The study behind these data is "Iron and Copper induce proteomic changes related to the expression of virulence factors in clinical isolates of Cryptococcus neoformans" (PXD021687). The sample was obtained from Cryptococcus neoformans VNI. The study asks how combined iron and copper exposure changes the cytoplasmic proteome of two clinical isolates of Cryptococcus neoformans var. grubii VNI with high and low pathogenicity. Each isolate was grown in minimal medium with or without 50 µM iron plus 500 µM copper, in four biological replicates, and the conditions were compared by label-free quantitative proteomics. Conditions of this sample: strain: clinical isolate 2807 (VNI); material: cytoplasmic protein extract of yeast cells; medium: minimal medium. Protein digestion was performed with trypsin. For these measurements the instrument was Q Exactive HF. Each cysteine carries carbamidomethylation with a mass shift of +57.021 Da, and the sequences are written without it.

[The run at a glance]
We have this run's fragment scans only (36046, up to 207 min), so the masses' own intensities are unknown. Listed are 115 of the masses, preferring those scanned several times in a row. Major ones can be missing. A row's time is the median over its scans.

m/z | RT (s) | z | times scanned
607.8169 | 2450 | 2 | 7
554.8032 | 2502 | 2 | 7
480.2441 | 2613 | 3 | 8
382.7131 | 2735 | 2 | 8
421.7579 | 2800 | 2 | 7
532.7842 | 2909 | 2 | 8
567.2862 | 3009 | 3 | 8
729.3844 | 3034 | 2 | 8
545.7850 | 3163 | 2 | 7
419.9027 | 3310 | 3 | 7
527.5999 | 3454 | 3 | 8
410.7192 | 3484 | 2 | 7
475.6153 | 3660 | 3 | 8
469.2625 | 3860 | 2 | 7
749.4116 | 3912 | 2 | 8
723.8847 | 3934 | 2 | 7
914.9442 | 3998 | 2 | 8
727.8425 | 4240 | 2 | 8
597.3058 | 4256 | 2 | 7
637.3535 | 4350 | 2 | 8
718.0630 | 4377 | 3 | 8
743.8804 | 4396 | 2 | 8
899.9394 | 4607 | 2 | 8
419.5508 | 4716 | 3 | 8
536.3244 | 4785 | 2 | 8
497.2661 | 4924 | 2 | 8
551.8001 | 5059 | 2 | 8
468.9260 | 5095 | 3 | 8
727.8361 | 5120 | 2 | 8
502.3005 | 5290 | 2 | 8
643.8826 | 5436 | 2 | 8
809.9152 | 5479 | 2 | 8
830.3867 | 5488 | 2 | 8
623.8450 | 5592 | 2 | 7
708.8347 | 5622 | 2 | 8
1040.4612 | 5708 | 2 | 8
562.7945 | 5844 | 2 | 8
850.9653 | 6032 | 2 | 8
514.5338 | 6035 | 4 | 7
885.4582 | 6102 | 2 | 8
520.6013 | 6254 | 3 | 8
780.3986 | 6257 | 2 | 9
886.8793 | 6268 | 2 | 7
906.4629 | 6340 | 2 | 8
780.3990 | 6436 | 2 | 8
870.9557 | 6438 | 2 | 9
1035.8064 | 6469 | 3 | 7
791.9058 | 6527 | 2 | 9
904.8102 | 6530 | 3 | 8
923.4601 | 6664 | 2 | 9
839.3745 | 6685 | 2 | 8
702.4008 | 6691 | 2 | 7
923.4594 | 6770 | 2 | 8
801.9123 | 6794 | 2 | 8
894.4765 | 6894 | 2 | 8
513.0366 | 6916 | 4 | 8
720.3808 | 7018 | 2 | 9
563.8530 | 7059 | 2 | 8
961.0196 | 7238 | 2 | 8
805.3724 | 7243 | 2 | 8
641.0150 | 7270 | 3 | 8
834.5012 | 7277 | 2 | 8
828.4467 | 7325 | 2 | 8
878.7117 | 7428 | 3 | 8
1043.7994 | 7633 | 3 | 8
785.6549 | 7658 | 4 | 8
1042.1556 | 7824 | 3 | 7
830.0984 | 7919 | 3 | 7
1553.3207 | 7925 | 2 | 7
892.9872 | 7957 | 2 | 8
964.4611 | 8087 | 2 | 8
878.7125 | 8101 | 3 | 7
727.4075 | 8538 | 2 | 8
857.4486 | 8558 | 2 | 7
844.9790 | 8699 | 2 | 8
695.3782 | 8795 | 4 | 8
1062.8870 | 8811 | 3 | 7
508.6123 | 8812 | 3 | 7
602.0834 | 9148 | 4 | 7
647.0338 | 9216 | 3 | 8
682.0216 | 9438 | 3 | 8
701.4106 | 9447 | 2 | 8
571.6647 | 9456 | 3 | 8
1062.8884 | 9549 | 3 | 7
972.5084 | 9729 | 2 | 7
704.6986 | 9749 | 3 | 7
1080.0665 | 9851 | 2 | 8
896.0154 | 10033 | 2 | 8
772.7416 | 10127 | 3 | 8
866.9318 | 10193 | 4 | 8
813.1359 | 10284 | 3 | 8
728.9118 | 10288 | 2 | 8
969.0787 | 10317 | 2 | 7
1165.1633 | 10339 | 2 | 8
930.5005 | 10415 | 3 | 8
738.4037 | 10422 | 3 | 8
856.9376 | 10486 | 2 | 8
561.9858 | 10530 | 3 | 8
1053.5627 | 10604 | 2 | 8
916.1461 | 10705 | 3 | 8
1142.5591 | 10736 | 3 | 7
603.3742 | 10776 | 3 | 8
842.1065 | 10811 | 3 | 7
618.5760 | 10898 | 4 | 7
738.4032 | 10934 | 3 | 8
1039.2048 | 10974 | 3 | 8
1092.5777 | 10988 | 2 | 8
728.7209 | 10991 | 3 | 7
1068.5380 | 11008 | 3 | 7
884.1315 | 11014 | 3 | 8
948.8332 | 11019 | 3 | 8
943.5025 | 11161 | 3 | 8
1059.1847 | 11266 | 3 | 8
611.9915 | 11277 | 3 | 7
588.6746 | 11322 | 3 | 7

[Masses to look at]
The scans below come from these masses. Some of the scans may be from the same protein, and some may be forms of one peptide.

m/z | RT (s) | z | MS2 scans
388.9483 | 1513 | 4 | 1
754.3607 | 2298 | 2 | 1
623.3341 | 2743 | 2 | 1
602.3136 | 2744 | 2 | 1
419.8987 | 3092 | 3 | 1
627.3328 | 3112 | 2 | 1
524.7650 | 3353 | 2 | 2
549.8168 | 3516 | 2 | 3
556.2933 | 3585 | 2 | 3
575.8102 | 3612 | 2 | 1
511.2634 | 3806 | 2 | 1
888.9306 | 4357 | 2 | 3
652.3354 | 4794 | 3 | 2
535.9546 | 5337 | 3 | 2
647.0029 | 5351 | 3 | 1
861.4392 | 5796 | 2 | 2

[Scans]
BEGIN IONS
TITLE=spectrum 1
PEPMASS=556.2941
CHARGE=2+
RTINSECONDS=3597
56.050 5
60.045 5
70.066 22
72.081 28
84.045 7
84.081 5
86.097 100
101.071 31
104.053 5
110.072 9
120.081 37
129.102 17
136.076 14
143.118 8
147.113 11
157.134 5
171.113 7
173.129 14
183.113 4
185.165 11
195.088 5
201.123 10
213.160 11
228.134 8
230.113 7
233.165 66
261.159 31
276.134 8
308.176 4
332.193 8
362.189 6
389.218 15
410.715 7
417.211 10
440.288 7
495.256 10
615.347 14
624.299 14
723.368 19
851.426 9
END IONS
Best hit: LFQVEYANK
ID confidence: firm
Runners-up: nothing close
Protein: Proteasome subunit alpha type (CNAG_05269, J9VJA7)
What each peak is:
L/I immonium: 86.097
a2: 233.165
F immonium: 120.081
Q immonium: 101.071
b2: 261.159
V immonium: 72.081
y6: 723.368
y1-H2O: 129.102
b3: 389.218
y5: 624.299
Y immonium: 136.076
y1: 147.113
y4: 495.256
y7-H2O++: 417.211
b7: 851.426
internal FQ: 276.134
y3: 332.193
internal QV: 228.134
E-H2O immonium: 84.045
y6++: 362.189
K-NH3 immonium: 84.081

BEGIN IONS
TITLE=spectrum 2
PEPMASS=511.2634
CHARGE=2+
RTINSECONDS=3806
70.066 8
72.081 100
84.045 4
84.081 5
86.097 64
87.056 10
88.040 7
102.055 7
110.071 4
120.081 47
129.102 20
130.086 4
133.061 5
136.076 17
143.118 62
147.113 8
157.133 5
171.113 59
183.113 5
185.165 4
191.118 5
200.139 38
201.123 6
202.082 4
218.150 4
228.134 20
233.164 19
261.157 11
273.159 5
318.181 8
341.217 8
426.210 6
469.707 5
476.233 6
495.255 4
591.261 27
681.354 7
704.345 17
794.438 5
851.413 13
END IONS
Best hit: no confident match

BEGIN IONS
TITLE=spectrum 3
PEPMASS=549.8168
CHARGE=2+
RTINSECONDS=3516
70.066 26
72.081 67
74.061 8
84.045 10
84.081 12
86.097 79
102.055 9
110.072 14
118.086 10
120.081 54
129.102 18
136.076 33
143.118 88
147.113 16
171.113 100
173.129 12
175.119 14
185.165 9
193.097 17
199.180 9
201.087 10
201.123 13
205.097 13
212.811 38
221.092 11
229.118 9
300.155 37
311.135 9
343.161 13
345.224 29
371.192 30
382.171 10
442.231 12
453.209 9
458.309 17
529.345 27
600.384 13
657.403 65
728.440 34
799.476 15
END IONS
Best hit: AVEAAGAAIGLR
ID confidence: firm
Runners-up: nothing close
Protein: Proteasome subunit alpha type (CNAG_05269, J9VJA7)
What each peak is:
b2: 171.113
a2: 143.118
L/I immonium: 86.097
V immonium: 72.081
y7: 657.403
b3: 300.155
y8: 728.440
b4: 371.192
y3: 345.224
y5: 529.345
y4: 458.309
y9: 799.476
y1: 175.119
internal VE-CO: 201.123
y6: 600.384
b5: 442.231
E-H2O immonium: 84.045
internal EA: 201.087
internal VE: 229.118
E immonium: 102.055

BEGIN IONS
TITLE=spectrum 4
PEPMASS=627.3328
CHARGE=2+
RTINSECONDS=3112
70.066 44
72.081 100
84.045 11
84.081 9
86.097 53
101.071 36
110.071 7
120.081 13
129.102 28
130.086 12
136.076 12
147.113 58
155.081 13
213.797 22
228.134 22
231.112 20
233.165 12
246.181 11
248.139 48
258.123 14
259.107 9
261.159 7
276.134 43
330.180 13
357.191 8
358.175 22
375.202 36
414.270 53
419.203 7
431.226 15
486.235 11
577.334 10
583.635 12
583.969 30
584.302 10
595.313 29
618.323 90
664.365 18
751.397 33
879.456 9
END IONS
Best hit: QFVQSSYPAVK
ID confidence: firm
Runners-up: nothing close
Protein: NADH dehydrogenase (Ubiquinone) 1 alpha subcomplex 2 (CNAG_05434, J9VWL5)
What each peak is:
V immonium: 72.081
precursor-H2O++: 618.323
y1: 147.113
y4: 414.270
a2: 248.139
P immonium: 70.066
b2: 276.134
a1: 101.071
b3: 375.202
y7: 751.397
y1-H2O: 129.102
internal VQ: 228.134
b3-NH3: 358.175
y6: 664.365
y8-H2O++: 431.226
b2-H2O: 258.123
F immonium: 120.081
Y immonium: 136.076
y1-NH3: 130.086
Q-NH3 immonium: 84.045
b4-NH3: 486.235
y2: 246.181
y5: 577.334
K-NH3 immonium: 84.081
b2-NH3: 259.107
y8: 879.456
b3-H2O: 357.191

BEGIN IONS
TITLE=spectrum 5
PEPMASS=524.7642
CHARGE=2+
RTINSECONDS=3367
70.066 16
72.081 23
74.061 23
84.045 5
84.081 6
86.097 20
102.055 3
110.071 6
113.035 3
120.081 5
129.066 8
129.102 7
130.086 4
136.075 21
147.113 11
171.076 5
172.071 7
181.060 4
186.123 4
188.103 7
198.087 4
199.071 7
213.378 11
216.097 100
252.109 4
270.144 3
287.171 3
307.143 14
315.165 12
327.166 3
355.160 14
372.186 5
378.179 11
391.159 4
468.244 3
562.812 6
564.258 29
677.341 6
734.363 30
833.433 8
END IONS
Best hit: TNVGIWACK
ID confidence: firm
Runners-up: nothing close
Protein: Large subunit ribosomal protein L37a (CNAG_04011, J9VJC5)
What each peak is:
b2: 216.097
y6: 734.363
y4: 564.258
a1: 74.061
V immonium: 72.081
L/I immonium: 86.097
b4-NH3: 355.160
y2: 307.143
b3: 315.165
y3: 378.179
y1: 147.113
y7: 833.433
b2-NH3: 199.071
y1-H2O: 129.102
a2: 188.103
K-NH3 immonium: 84.081
y5: 677.341
b4: 372.186
y1-NH3: 130.086
b2-H2O: 198.087
a3: 287.171
b5-NH3: 468.244

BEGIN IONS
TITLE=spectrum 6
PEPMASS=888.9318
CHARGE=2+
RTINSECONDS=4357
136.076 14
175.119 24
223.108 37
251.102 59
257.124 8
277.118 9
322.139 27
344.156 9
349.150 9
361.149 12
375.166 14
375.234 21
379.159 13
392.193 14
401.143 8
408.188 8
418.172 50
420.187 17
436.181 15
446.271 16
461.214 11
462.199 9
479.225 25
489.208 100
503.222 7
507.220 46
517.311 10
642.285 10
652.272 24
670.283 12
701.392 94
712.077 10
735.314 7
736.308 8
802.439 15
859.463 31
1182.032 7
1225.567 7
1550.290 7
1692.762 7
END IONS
Best hit: SYAGGAYTFGTPSAATVR
ID confidence: firm
Runners-up: nothing close
Protein: Large subunit ribosomal protein L37a (CNAG_04011, J9VJC5)
What each peak is:
b6-H2O: 489.208
y7: 701.392
b2: 251.102
b5-H2O: 418.172
b6: 507.220
a2: 223.108
y9: 859.463
b3: 322.139
a6: 479.225
y1: 175.119
b7-H2O: 652.272
y3: 375.234
y4: 446.271
y8: 802.439
b5: 436.181
Y immonium: 136.076
b4: 379.159
b7: 670.283
b4-H2O: 361.149
y5: 517.311
a7: 642.285
internal YAGG: 349.150
internal AGGA: 257.124
a5: 408.188

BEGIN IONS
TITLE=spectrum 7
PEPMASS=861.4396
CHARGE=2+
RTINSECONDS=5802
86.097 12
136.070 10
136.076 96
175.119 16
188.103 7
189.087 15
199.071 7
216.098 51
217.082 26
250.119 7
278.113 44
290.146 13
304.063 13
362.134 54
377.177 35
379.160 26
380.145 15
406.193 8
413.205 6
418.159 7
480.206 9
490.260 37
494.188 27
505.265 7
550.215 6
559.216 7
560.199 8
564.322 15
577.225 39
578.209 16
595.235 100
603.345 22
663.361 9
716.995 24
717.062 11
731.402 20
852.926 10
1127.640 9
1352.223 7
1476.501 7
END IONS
Best hit: DTYNTPVTVQILSDR
ID confidence: firm
Runners-up: nothing close
Protein: Proteasome subunit alpha type (CNAG_05269, J9VJA7)
What each peak is:
b5: 595.235
Y immonium: 136.076
b3-H2O: 362.134
internal NT: 216.098
internal YN: 278.113
b5-H2O: 577.225
y4: 490.260
y3: 377.177
b4: 494.188
b2: 217.082
internal TYN: 379.160
y5: 603.345
y6: 731.402
b5-NH3: 578.209
y1: 175.119
y10++: 564.322
b3: 380.145
a2: 189.087
y2: 290.146
L/I immonium: 86.097
precursor-NH3++: 852.926
internal TYNT: 480.206
y12-NH3++: 663.361
y10: 1127.640
internal NT-CO: 188.103
b2-H2O: 199.071
internal YN-CO: 250.119

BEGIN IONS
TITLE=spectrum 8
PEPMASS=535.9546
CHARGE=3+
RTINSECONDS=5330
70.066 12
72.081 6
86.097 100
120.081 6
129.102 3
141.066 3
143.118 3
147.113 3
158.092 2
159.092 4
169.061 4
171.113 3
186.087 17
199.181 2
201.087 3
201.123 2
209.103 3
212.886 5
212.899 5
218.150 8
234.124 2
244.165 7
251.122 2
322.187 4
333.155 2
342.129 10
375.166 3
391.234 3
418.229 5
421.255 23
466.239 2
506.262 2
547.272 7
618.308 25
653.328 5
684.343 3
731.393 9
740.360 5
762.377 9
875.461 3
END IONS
Best hit: HALVPEDLLAEAEAK
ID confidence: firm
Runners-up: nothing close
Protein: Proteasome subunit alpha type (CNAG_05269, J9VJA7)
What each peak is:
L/I immonium: 86.097
y6: 618.308
b4: 421.255
P immonium: 70.066
internal PED: 342.129
b7: 762.377
y7: 731.393
y2: 218.150
y5: 547.272
V immonium: 72.081
y4: 418.229
b3: 322.187
y1: 147.113
b8: 875.461
y1-H2O: 129.102
internal AE: 201.087
b2: 209.103
y2-NH3: 201.123
Further peaks fit a co-eluting peptide: ANFSFDFPK (2+, m/z 536.76): b2 186.087, y2 244.165, b3 333.155, y3 391.234, y4 506.262, y5 653.328, y6 740.360

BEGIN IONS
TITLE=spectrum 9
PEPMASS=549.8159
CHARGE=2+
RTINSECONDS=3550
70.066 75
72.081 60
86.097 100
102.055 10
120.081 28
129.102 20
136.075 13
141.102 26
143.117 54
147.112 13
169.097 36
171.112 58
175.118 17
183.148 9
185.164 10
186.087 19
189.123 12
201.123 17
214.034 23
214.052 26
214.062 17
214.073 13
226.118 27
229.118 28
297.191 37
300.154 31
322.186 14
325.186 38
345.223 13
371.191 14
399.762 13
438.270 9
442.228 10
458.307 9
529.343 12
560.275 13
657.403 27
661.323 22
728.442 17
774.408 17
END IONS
The same precursor as scan 3. Recurring here: scan 3's b4, b5, y1, y3, y4, y5, y7 and y8.
Best hit: AVEAAGAAIGLR
ID confidence: firm
Runners-up: nothing close
Protein: Proteasome subunit alpha type (CNAG_05269, J9VJA7)
What each peak is:
L/I immonium: 86.097
V immonium: 72.081
b2: 171.112
a2: 143.117
b3: 300.154
internal VE: 229.118
y7: 657.403
y8: 728.442
internal VE-CO: 201.123
y1: 175.118
b4: 371.191
y3: 345.223
y5: 529.343
b5: 442.228
E immonium: 102.055
y4: 458.307

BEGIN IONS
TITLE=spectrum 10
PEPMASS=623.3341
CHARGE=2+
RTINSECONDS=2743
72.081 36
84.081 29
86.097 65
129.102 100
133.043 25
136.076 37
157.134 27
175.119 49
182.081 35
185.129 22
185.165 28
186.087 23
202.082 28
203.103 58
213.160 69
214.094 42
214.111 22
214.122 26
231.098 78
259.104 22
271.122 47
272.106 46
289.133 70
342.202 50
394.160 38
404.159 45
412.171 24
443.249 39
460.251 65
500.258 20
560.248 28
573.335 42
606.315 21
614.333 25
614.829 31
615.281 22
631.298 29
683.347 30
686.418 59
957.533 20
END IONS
Best hit: CKDGVLLGVER
ID confidence: firm
Runners-up: nothing close
Protein: Proteasome subunit alpha type (CNAG_05269, J9VJA7)
What each peak is:
b2: 289.133
internal VL: 213.160
y4: 460.251
L/I immonium: 86.097
y6: 686.418
y1: 175.119
b2-H2O: 271.122
b2-NH3: 272.106
b3: 404.159
y5: 573.335
V immonium: 72.081
precursor-H2O++ 13C: 614.829
K-NH3 immonium: 84.081
b5: 560.248
internal VL-CO: 185.165
a1: 133.043
precursor-H2O++: 614.333
y9: 957.533

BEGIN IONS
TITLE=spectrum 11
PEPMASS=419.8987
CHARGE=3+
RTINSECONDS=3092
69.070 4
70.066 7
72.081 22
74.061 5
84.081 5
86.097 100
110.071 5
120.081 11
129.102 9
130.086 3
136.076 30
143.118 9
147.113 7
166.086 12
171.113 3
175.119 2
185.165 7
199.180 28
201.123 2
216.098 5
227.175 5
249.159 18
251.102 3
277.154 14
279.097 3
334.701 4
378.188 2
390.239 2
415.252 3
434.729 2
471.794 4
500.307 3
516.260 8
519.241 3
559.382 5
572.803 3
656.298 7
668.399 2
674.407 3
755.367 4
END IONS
Best hit: IIYLVHDE[Methyl]NK
ID confidence: fair
Runners-up: IIYLVHD[Methyl]ENK - speculative
The fragments leave the site open.
Protein: Proteasome subunit alpha type (CNAG_05269, J9VJA7)
What each peak is, assuming the first:
L/I immonium: 86.097
Y immonium: 136.076
a2: 199.180
V immonium: 72.081
internal IY-CO: 249.159
internal IY: 277.154
y1-H2O: 129.102
y8++: 516.260
y5: 656.298
y1: 147.113
b2: 227.175
K-NH3 immonium: 84.081
y1++: 74.061
H immonium: 110.071
y6: 755.367
y1-NH3: 130.086
y9++: 572.803
y4: 519.241
y6++: 378.188
y7++: 434.729
b3: 390.239

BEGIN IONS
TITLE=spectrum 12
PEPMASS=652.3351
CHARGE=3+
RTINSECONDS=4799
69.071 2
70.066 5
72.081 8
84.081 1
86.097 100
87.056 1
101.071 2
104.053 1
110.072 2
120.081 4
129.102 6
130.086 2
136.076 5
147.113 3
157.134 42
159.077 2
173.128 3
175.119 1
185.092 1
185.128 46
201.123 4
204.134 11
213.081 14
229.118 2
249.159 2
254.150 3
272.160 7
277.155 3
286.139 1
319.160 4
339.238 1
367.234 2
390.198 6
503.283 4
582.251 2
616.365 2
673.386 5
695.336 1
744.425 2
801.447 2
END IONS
Best hit: IASLDEHIGM[Oxidation]AGAGLLADGK
ID confidence: firm
Runners-up: nothing close
Protein: Proteasome subunit alpha type (CNAG_05269, J9VJA7)
What each peak is:
L/I immonium: 86.097
b2: 185.128
a2: 157.134
y2: 204.134
b3: 272.160
y4: 390.198
y1-H2O: 129.102
y7: 673.386
y5: 503.283
y3: 319.160
internal SL: 201.123
y1: 147.113
b3-H2O: 254.150
internal SL-CO: 173.128
internal LD: 229.118
internal AS: 159.077
b4-H2O: 367.234
y6: 616.365
y9: 801.447
H immonium: 110.072
y8: 744.425
y1-NH3: 130.086
K-NH3 immonium: 84.081
M immonium: 104.053

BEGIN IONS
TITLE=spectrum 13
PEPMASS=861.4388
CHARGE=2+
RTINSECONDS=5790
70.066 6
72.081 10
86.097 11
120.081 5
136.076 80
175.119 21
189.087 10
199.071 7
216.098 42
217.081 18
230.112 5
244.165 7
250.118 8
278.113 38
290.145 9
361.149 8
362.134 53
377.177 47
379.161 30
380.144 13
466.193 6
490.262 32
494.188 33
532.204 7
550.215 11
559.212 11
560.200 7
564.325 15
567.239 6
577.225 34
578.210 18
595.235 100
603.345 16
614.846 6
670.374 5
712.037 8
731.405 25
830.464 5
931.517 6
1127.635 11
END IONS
The same precursor as scan 7 and at about the same time. Recurring here: scan 7's y1, y2, y3, y4, y5, y6, y10 and y10++.
Best hit: DTYNTPVTVQILSDR
ID confidence: firm
Runners-up: nothing close
Protein: Proteasome subunit alpha type (CNAG_05269, J9VJA7)
What each peak is:
b5: 595.235
Y immonium: 136.076
b3-H2O: 362.134
y3: 377.177
internal NT: 216.098
internal YN: 278.113
b5-H2O: 577.225
b4: 494.188
y4: 490.262
internal TYN: 379.161
y6: 731.405
y1: 175.119
b2: 217.081
b5-NH3: 578.210
y5: 603.345
y10++: 564.325
b3: 380.144
y10: 1127.635
L/I immonium: 86.097
a2: 189.087
V immonium: 72.081
y2: 290.145
internal YN-CO: 250.118
internal TYN-H2O: 361.149
b2-H2O: 199.071
P immonium: 70.066
a5: 567.239
y8: 931.517
y11++: 614.846
a4: 466.193
y7: 830.464

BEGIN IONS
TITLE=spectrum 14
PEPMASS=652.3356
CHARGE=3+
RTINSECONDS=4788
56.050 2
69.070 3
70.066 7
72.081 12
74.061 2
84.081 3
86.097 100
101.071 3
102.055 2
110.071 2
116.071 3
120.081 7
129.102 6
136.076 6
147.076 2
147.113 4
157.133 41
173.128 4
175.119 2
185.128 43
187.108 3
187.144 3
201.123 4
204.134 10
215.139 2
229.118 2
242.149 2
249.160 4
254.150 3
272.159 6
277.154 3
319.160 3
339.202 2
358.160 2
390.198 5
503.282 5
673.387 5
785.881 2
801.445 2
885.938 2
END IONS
Same precursor as scan 12 and at about the same time. The peaks in common include scan 12's b3, y1, y2, y3, y4, y5, y7 and y9.
Best hit: IASLDEHIGM[Oxidation]AGAGLLADGK
ID confidence: firm
Runners-up: nothing close
Protein: Proteasome subunit alpha type (CNAG_05269, J9VJA7)
What each peak is:
L/I immonium: 86.097
b2: 185.128
a2: 157.133
y2: 204.134
y1-H2O: 129.102
b3: 272.159
y4: 390.198
y5: 503.282
y7: 673.387
internal SL: 201.123
y1: 147.113
internal SL-CO: 173.128
b3-H2O: 254.150
y3: 319.160
y2-NH3: 187.108
K-NH3 immonium: 84.081
y1++: 74.061
y16++: 785.881
internal LD: 229.118
E immonium: 102.055
H immonium: 110.071
y9: 801.445
y18++: 885.938
internal AGL: 242.149
internal LDE: 358.160

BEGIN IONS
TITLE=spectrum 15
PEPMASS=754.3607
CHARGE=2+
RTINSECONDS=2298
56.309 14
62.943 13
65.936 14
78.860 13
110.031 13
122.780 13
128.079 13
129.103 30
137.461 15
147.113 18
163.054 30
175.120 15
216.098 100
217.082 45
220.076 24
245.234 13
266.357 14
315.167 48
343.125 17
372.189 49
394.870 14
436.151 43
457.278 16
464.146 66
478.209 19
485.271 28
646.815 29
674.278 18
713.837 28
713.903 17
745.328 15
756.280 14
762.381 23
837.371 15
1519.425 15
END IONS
Compared with scan 5, the neutral mass is about 459.19 Da heavier. The peaks in common include scan 5's b2, b3, b4 and y1. Shifted by that mass: scan 5's y3 to 837.371 (y7 here).
Best hit: TNVGIWACKGCNK
ID confidence: firm
Runners-up: nothing close
Protein: Large subunit ribosomal protein L37a (CNAG_04011, J9VJC5)
What each peak is:
b2: 216.098
b4: 372.189
b3: 315.167
y1-H2O: 129.103
y11++: 646.815
b5: 485.271
y4: 478.209
y1: 147.113
a5: 457.278
y7: 837.371

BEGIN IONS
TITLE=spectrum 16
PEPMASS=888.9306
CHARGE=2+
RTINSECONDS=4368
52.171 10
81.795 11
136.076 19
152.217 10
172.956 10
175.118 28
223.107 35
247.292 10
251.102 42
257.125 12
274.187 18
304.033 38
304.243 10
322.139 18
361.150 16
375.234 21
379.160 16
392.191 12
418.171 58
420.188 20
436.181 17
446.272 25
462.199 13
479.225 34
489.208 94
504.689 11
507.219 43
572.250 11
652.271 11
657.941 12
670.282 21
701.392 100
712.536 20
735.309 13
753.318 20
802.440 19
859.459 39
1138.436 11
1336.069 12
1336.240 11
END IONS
Same precursor as scan 6 and at about the same time. The peaks in common include that scan's b6, b7, y1, y3, y4, y7, y8 and y9.
Best hit: SYAGGAYTFGTPSAATVR
ID confidence: firm
Runners-up: nothing close
Protein: Large subunit ribosomal protein L37a (CNAG_04011, J9VJC5)
What each peak is:
y7: 701.392
b6-H2O: 489.208
b5-H2O: 418.171
b6: 507.219
b2: 251.102
y9: 859.459
a2: 223.107
a6: 479.225
y1: 175.118
y4: 446.272
y3: 375.234
b7: 670.282
b8-H2O: 753.318
Y immonium: 136.076
y8: 802.440
y2: 274.187
b3: 322.139
b5: 436.181
b4-H2O: 361.150
b4: 379.160
internal AGGA: 257.125
b7-H2O: 652.271

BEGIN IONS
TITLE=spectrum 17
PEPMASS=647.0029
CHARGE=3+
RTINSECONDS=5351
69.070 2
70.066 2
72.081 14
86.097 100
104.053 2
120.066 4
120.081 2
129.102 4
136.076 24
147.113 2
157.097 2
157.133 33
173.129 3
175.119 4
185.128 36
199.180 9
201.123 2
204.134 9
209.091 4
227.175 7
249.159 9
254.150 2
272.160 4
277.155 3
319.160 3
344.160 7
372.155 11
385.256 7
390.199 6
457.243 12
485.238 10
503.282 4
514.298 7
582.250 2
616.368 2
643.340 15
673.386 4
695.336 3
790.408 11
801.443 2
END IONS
Against scan 12, the neutral mass is about 16.00 Da lighter. The peaks in common include scan 12's y1, y2, y3, y4, y5, y6, y7 and y9.
Best hit: IASLDEHIGMAGAGLLADGK
ID confidence: firm
Runners-up: nothing close
Protein: Proteasome subunit alpha type (CNAG_05269, J9VJA7)
What each peak is:
L/I immonium: 86.097
b2: 185.128
a2: 157.133
internal LL-CO: 199.180
y2: 204.134
internal LL: 227.175
y4: 390.199
y7: 673.386
b3: 272.160
y1-H2O: 129.102
y5: 503.282
y3: 319.160
internal SL-CO: 173.129
y1: 147.113
y6: 616.368
y9: 801.443
b3-H2O: 254.150
M immonium: 104.053
internal SL: 201.123

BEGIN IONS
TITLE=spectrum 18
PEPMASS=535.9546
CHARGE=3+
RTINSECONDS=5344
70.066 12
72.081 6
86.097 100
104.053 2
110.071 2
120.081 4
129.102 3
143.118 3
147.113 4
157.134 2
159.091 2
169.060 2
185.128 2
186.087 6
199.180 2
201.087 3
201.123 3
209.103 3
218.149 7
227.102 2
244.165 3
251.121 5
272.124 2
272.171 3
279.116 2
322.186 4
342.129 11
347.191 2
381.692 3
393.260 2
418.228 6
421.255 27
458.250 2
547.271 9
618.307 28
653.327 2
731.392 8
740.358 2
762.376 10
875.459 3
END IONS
Same precursor as scan 8 and at about the same time. Shared peaks include scan 8's b7, b8, y1, y2, y4, y5, y6 and y7.
Best hit: HALVPEDLLAEAEAK
ID confidence: firm
Runners-up: nothing close
Protein: Proteasome subunit alpha type (CNAG_05269, J9VJA7)
What each peak is:
L/I immonium: 86.097
y6: 618.307
b4: 421.255
P immonium: 70.066
internal PED: 342.129
b7: 762.376
y5: 547.271
y7: 731.392
y2: 218.149
V immonium: 72.081
y4: 418.228
b3: 322.186
y1: 147.113
y2-NH3: 201.123
b2: 209.103
y1-H2O: 129.102
b8: 875.459
internal AE: 201.087
b7++: 381.692
H immonium: 110.071
internal AEA: 272.124
internal AL-CO: 157.134
internal AL: 185.128
a4: 393.260
y3: 347.191
internal PE: 227.102

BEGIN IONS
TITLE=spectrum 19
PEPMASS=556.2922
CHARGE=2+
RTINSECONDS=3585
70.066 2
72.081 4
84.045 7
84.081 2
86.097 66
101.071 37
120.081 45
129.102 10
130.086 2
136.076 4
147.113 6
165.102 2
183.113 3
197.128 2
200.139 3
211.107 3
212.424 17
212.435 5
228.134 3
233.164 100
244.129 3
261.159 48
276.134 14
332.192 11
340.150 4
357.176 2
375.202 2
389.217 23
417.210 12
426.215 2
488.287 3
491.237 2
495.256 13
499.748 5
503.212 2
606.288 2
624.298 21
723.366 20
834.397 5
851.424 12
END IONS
The same precursor as scan 1 and at about the same time. Recurring here: scan 1's b2, b3, b7, y1, y3, y4, y5 and y6.
Best hit: LFQVEYANK
ID confidence: firm
Runners-up: nothing close
Protein: Proteasome subunit alpha type (CNAG_05269, J9VJA7)
What each peak is:
a2: 233.164
L/I immonium: 86.097
b2: 261.159
F immonium: 120.081
Q immonium: 101.071
b3: 389.217
y5: 624.298
y6: 723.366
internal FQ: 276.134
y4: 495.256
y7-H2O++: 417.210
b7: 851.424
y3: 332.192
y1-H2O: 129.102
E-H2O immonium: 84.045
y1: 147.113
b7-NH3: 834.397
y8++: 499.748
V immonium: 72.081
Y immonium: 136.076
internal QV-CO: 200.139
y2-NH3: 244.129
internal QV: 228.134
b4: 488.287
y1-NH3: 130.086
K-NH3 immonium: 84.081
y5-H2O: 606.288
y7++: 426.215
internal QVE: 357.176
y8-NH3++: 491.237
internal FQV: 375.202

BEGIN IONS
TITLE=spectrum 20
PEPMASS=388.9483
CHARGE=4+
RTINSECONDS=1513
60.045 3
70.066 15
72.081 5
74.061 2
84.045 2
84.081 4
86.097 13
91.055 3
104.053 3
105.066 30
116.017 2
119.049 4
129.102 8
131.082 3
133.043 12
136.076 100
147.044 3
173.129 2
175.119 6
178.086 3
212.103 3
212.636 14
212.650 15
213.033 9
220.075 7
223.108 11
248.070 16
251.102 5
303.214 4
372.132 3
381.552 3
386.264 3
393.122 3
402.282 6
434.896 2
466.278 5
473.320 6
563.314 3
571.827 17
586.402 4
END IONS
Best hit: YSCPNCGKIAVKR
ID confidence: firm
Runners-up: nothing close
Protein: Large subunit ribosomal protein L37a (CNAG_04011, J9VJC5)
What each peak is:
Y immonium: 136.076
y10++: 571.827
internal SC: 248.070
P immonium: 70.066
L/I immonium: 86.097
C(cam) immonium: 133.043
a2: 223.108
internal SC-CO: 220.075
y1: 175.119
y4: 473.320
y3: 402.282
V immonium: 72.081
b2: 251.102
y8++: 466.278
y2: 303.214
y5: 586.402
K-NH3 immonium: 84.081
S immonium: 60.045
b3-H2O: 393.122
y10+++: 381.552
y7++: 386.264
internal CPN: 372.132
y10-NH3++: 563.314
internal PN: 212.103
y11+++: 434.896

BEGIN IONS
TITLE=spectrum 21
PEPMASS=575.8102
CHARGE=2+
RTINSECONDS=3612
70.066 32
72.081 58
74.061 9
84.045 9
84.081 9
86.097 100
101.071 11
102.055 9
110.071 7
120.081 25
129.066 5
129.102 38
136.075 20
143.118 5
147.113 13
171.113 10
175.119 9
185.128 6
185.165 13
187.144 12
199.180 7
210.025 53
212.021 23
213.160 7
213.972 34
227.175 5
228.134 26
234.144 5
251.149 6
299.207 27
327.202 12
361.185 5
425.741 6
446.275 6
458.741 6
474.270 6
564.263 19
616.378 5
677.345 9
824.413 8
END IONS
Best hit: LGGVFIGSGESK
ID confidence: firm
Runners-up: nothing close
Protein: ribonuclease Z (CNAG_05975, J9VSB0)
What each peak is:
L/I immonium: 86.097
V immonium: 72.081
y1-H2O: 129.102
a4: 299.207
b3: 228.134
F immonium: 120.081
y6: 564.263
y1: 147.113
b4: 327.202
b2: 171.113
y7: 677.345
E immonium: 102.055
E-H2O immonium: 84.045
K-NH3 immonium: 84.081
y8: 824.413
a5: 446.275
b5: 474.270
y2: 234.144
internal GGVF: 361.185
a2: 143.118

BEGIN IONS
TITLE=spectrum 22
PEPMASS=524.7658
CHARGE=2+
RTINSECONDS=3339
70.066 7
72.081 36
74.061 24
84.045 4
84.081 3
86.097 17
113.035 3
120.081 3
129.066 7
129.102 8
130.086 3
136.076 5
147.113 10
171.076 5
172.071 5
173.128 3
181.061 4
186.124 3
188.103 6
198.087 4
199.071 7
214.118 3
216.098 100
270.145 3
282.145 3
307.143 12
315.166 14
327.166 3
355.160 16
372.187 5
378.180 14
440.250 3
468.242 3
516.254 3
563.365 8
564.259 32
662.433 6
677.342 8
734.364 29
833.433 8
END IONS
The same precursor as scan 5 and at about the same time. The peaks in common include that scan's b4, y1, y2, y3, y4, y5, y6 and y7.
Best hit: TNVGIWACK
ID confidence: firm
Runners-up: nothing close
Protein: Large subunit ribosomal protein L37a (CNAG_04011, J9VJC5)
What each peak is:
b2: 216.098
V immonium: 72.081
y4: 564.259
y6: 734.364
a1: 74.061
L/I immonium: 86.097
b4-NH3: 355.160
y3: 378.180
b3: 315.166
y2: 307.143
y1: 147.113
y7: 833.433
y5: 677.342
y1-H2O: 129.102
b2-NH3: 199.071
a2: 188.103
b4: 372.187
b2-H2O: 198.087
b5-NH3: 468.242
y1-NH3: 130.086
internal NV-CO: 186.124
internal NV: 214.118
precursor-NH3++: 516.254
K-NH3 immonium: 84.081

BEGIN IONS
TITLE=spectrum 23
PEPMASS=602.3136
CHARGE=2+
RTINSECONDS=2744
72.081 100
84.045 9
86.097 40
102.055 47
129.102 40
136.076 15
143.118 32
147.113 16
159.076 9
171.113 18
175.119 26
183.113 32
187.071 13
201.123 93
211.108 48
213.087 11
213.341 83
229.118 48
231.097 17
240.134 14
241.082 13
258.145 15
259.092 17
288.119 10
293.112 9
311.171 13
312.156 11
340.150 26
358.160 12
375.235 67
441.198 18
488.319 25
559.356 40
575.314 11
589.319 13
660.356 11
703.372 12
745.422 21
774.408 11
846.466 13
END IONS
Best hit: EVETGEAITVR
ID confidence: firm
Runners-up: nothing close
Protein: Proteasome subunit alpha type (CNAG_05269, J9VJA7)
What each peak is:
V immonium: 72.081
a2: 201.123
y3: 375.235
b2-H2O: 211.108
b2: 229.118
a1: 102.055
L/I immonium: 86.097
y5: 559.356
b3-H2O: 340.150
y1: 175.119
y4: 488.319
y7: 745.422
b4-H2O: 441.198
internal ET: 231.097
y8: 846.466
internal GE: 187.071
b3: 358.160
internal ET-H2O: 213.087
internal ETG: 288.119
internal TG: 159.076
E-H2O immonium: 84.045
Further peaks fit a co-eluting peptide: GLSATAQAESLR (2+, m/z 602.32): b2 171.113, b3 258.145, y5 575.314, y6 703.372, y7 774.408

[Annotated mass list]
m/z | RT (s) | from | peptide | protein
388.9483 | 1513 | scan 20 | YSCPNCGKIAVKR | Large subunit ribosomal protein L37a (J9VJC5)
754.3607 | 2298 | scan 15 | TNVGIWACKGCNK | Large subunit ribosomal protein L37a (J9VJC5)
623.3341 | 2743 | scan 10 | CKDGVLLGVER | Proteasome subunit alpha type (J9VJA7)
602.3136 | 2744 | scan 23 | EVETGEAITVR | Proteasome subunit alpha type (J9VJA7)
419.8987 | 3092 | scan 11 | IIYLVHDE[Methyl]NK (site uncertain) | Proteasome subunit alpha type (J9VJA7)
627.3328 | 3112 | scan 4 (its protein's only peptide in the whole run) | QFVQSSYPAVK | NADH dehydrogenase (Ubiquinone) 1 alpha subcomplex 2 (J9VWL5) (rests on one peptide)
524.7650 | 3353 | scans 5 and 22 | TNVGIWACK | Large subunit ribosomal protein L37a (J9VJC5)
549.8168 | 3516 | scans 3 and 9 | AVEAAGAAIGLR | Proteasome subunit alpha type (J9VJA7)
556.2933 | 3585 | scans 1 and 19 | LFQVEYANK | Proteasome subunit alpha type (J9VJA7)
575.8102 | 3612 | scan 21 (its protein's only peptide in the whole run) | LGGVFIGSGESK | ribonuclease Z (J9VSB0) (rests on one peptide)
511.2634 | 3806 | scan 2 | no label | -
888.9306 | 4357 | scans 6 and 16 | SYAGGAYTFGTPSAATVR | Large subunit ribosomal protein L37a (J9VJC5)
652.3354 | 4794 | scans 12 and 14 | IASLDEHIGM[Oxidation]AGAGLLADGK | Proteasome subunit alpha type (J9VJA7)
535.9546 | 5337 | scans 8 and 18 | HALVPEDLLAEAEAK | Proteasome subunit alpha type (J9VJA7)
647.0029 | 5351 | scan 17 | IASLDEHIGMAGAGLLADGK | Proteasome subunit alpha type (J9VJA7)
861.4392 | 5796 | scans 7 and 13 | DTYNTPVTVQILSDR | Proteasome subunit alpha type (J9VJA7)

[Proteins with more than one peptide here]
- Scans 1, 3, 7, 8, 9, 10, 11, 12, 13, 14, 17, 18, 19 and 23: 8 peptides of Proteasome subunit alpha type (CNAG_05269, J9VJA7). These scans cover residues 21-52, 67-86, 101-115, 183-193, 202-211 and 230-244 of its 256 residues.
- Scans 5, 6, 15, 16, 20 and 22: 4 peptides of Large subunit ribosomal protein L37a (CNAG_04011, J9VJC5). These scans cover residues 37-80 of its 92 residues.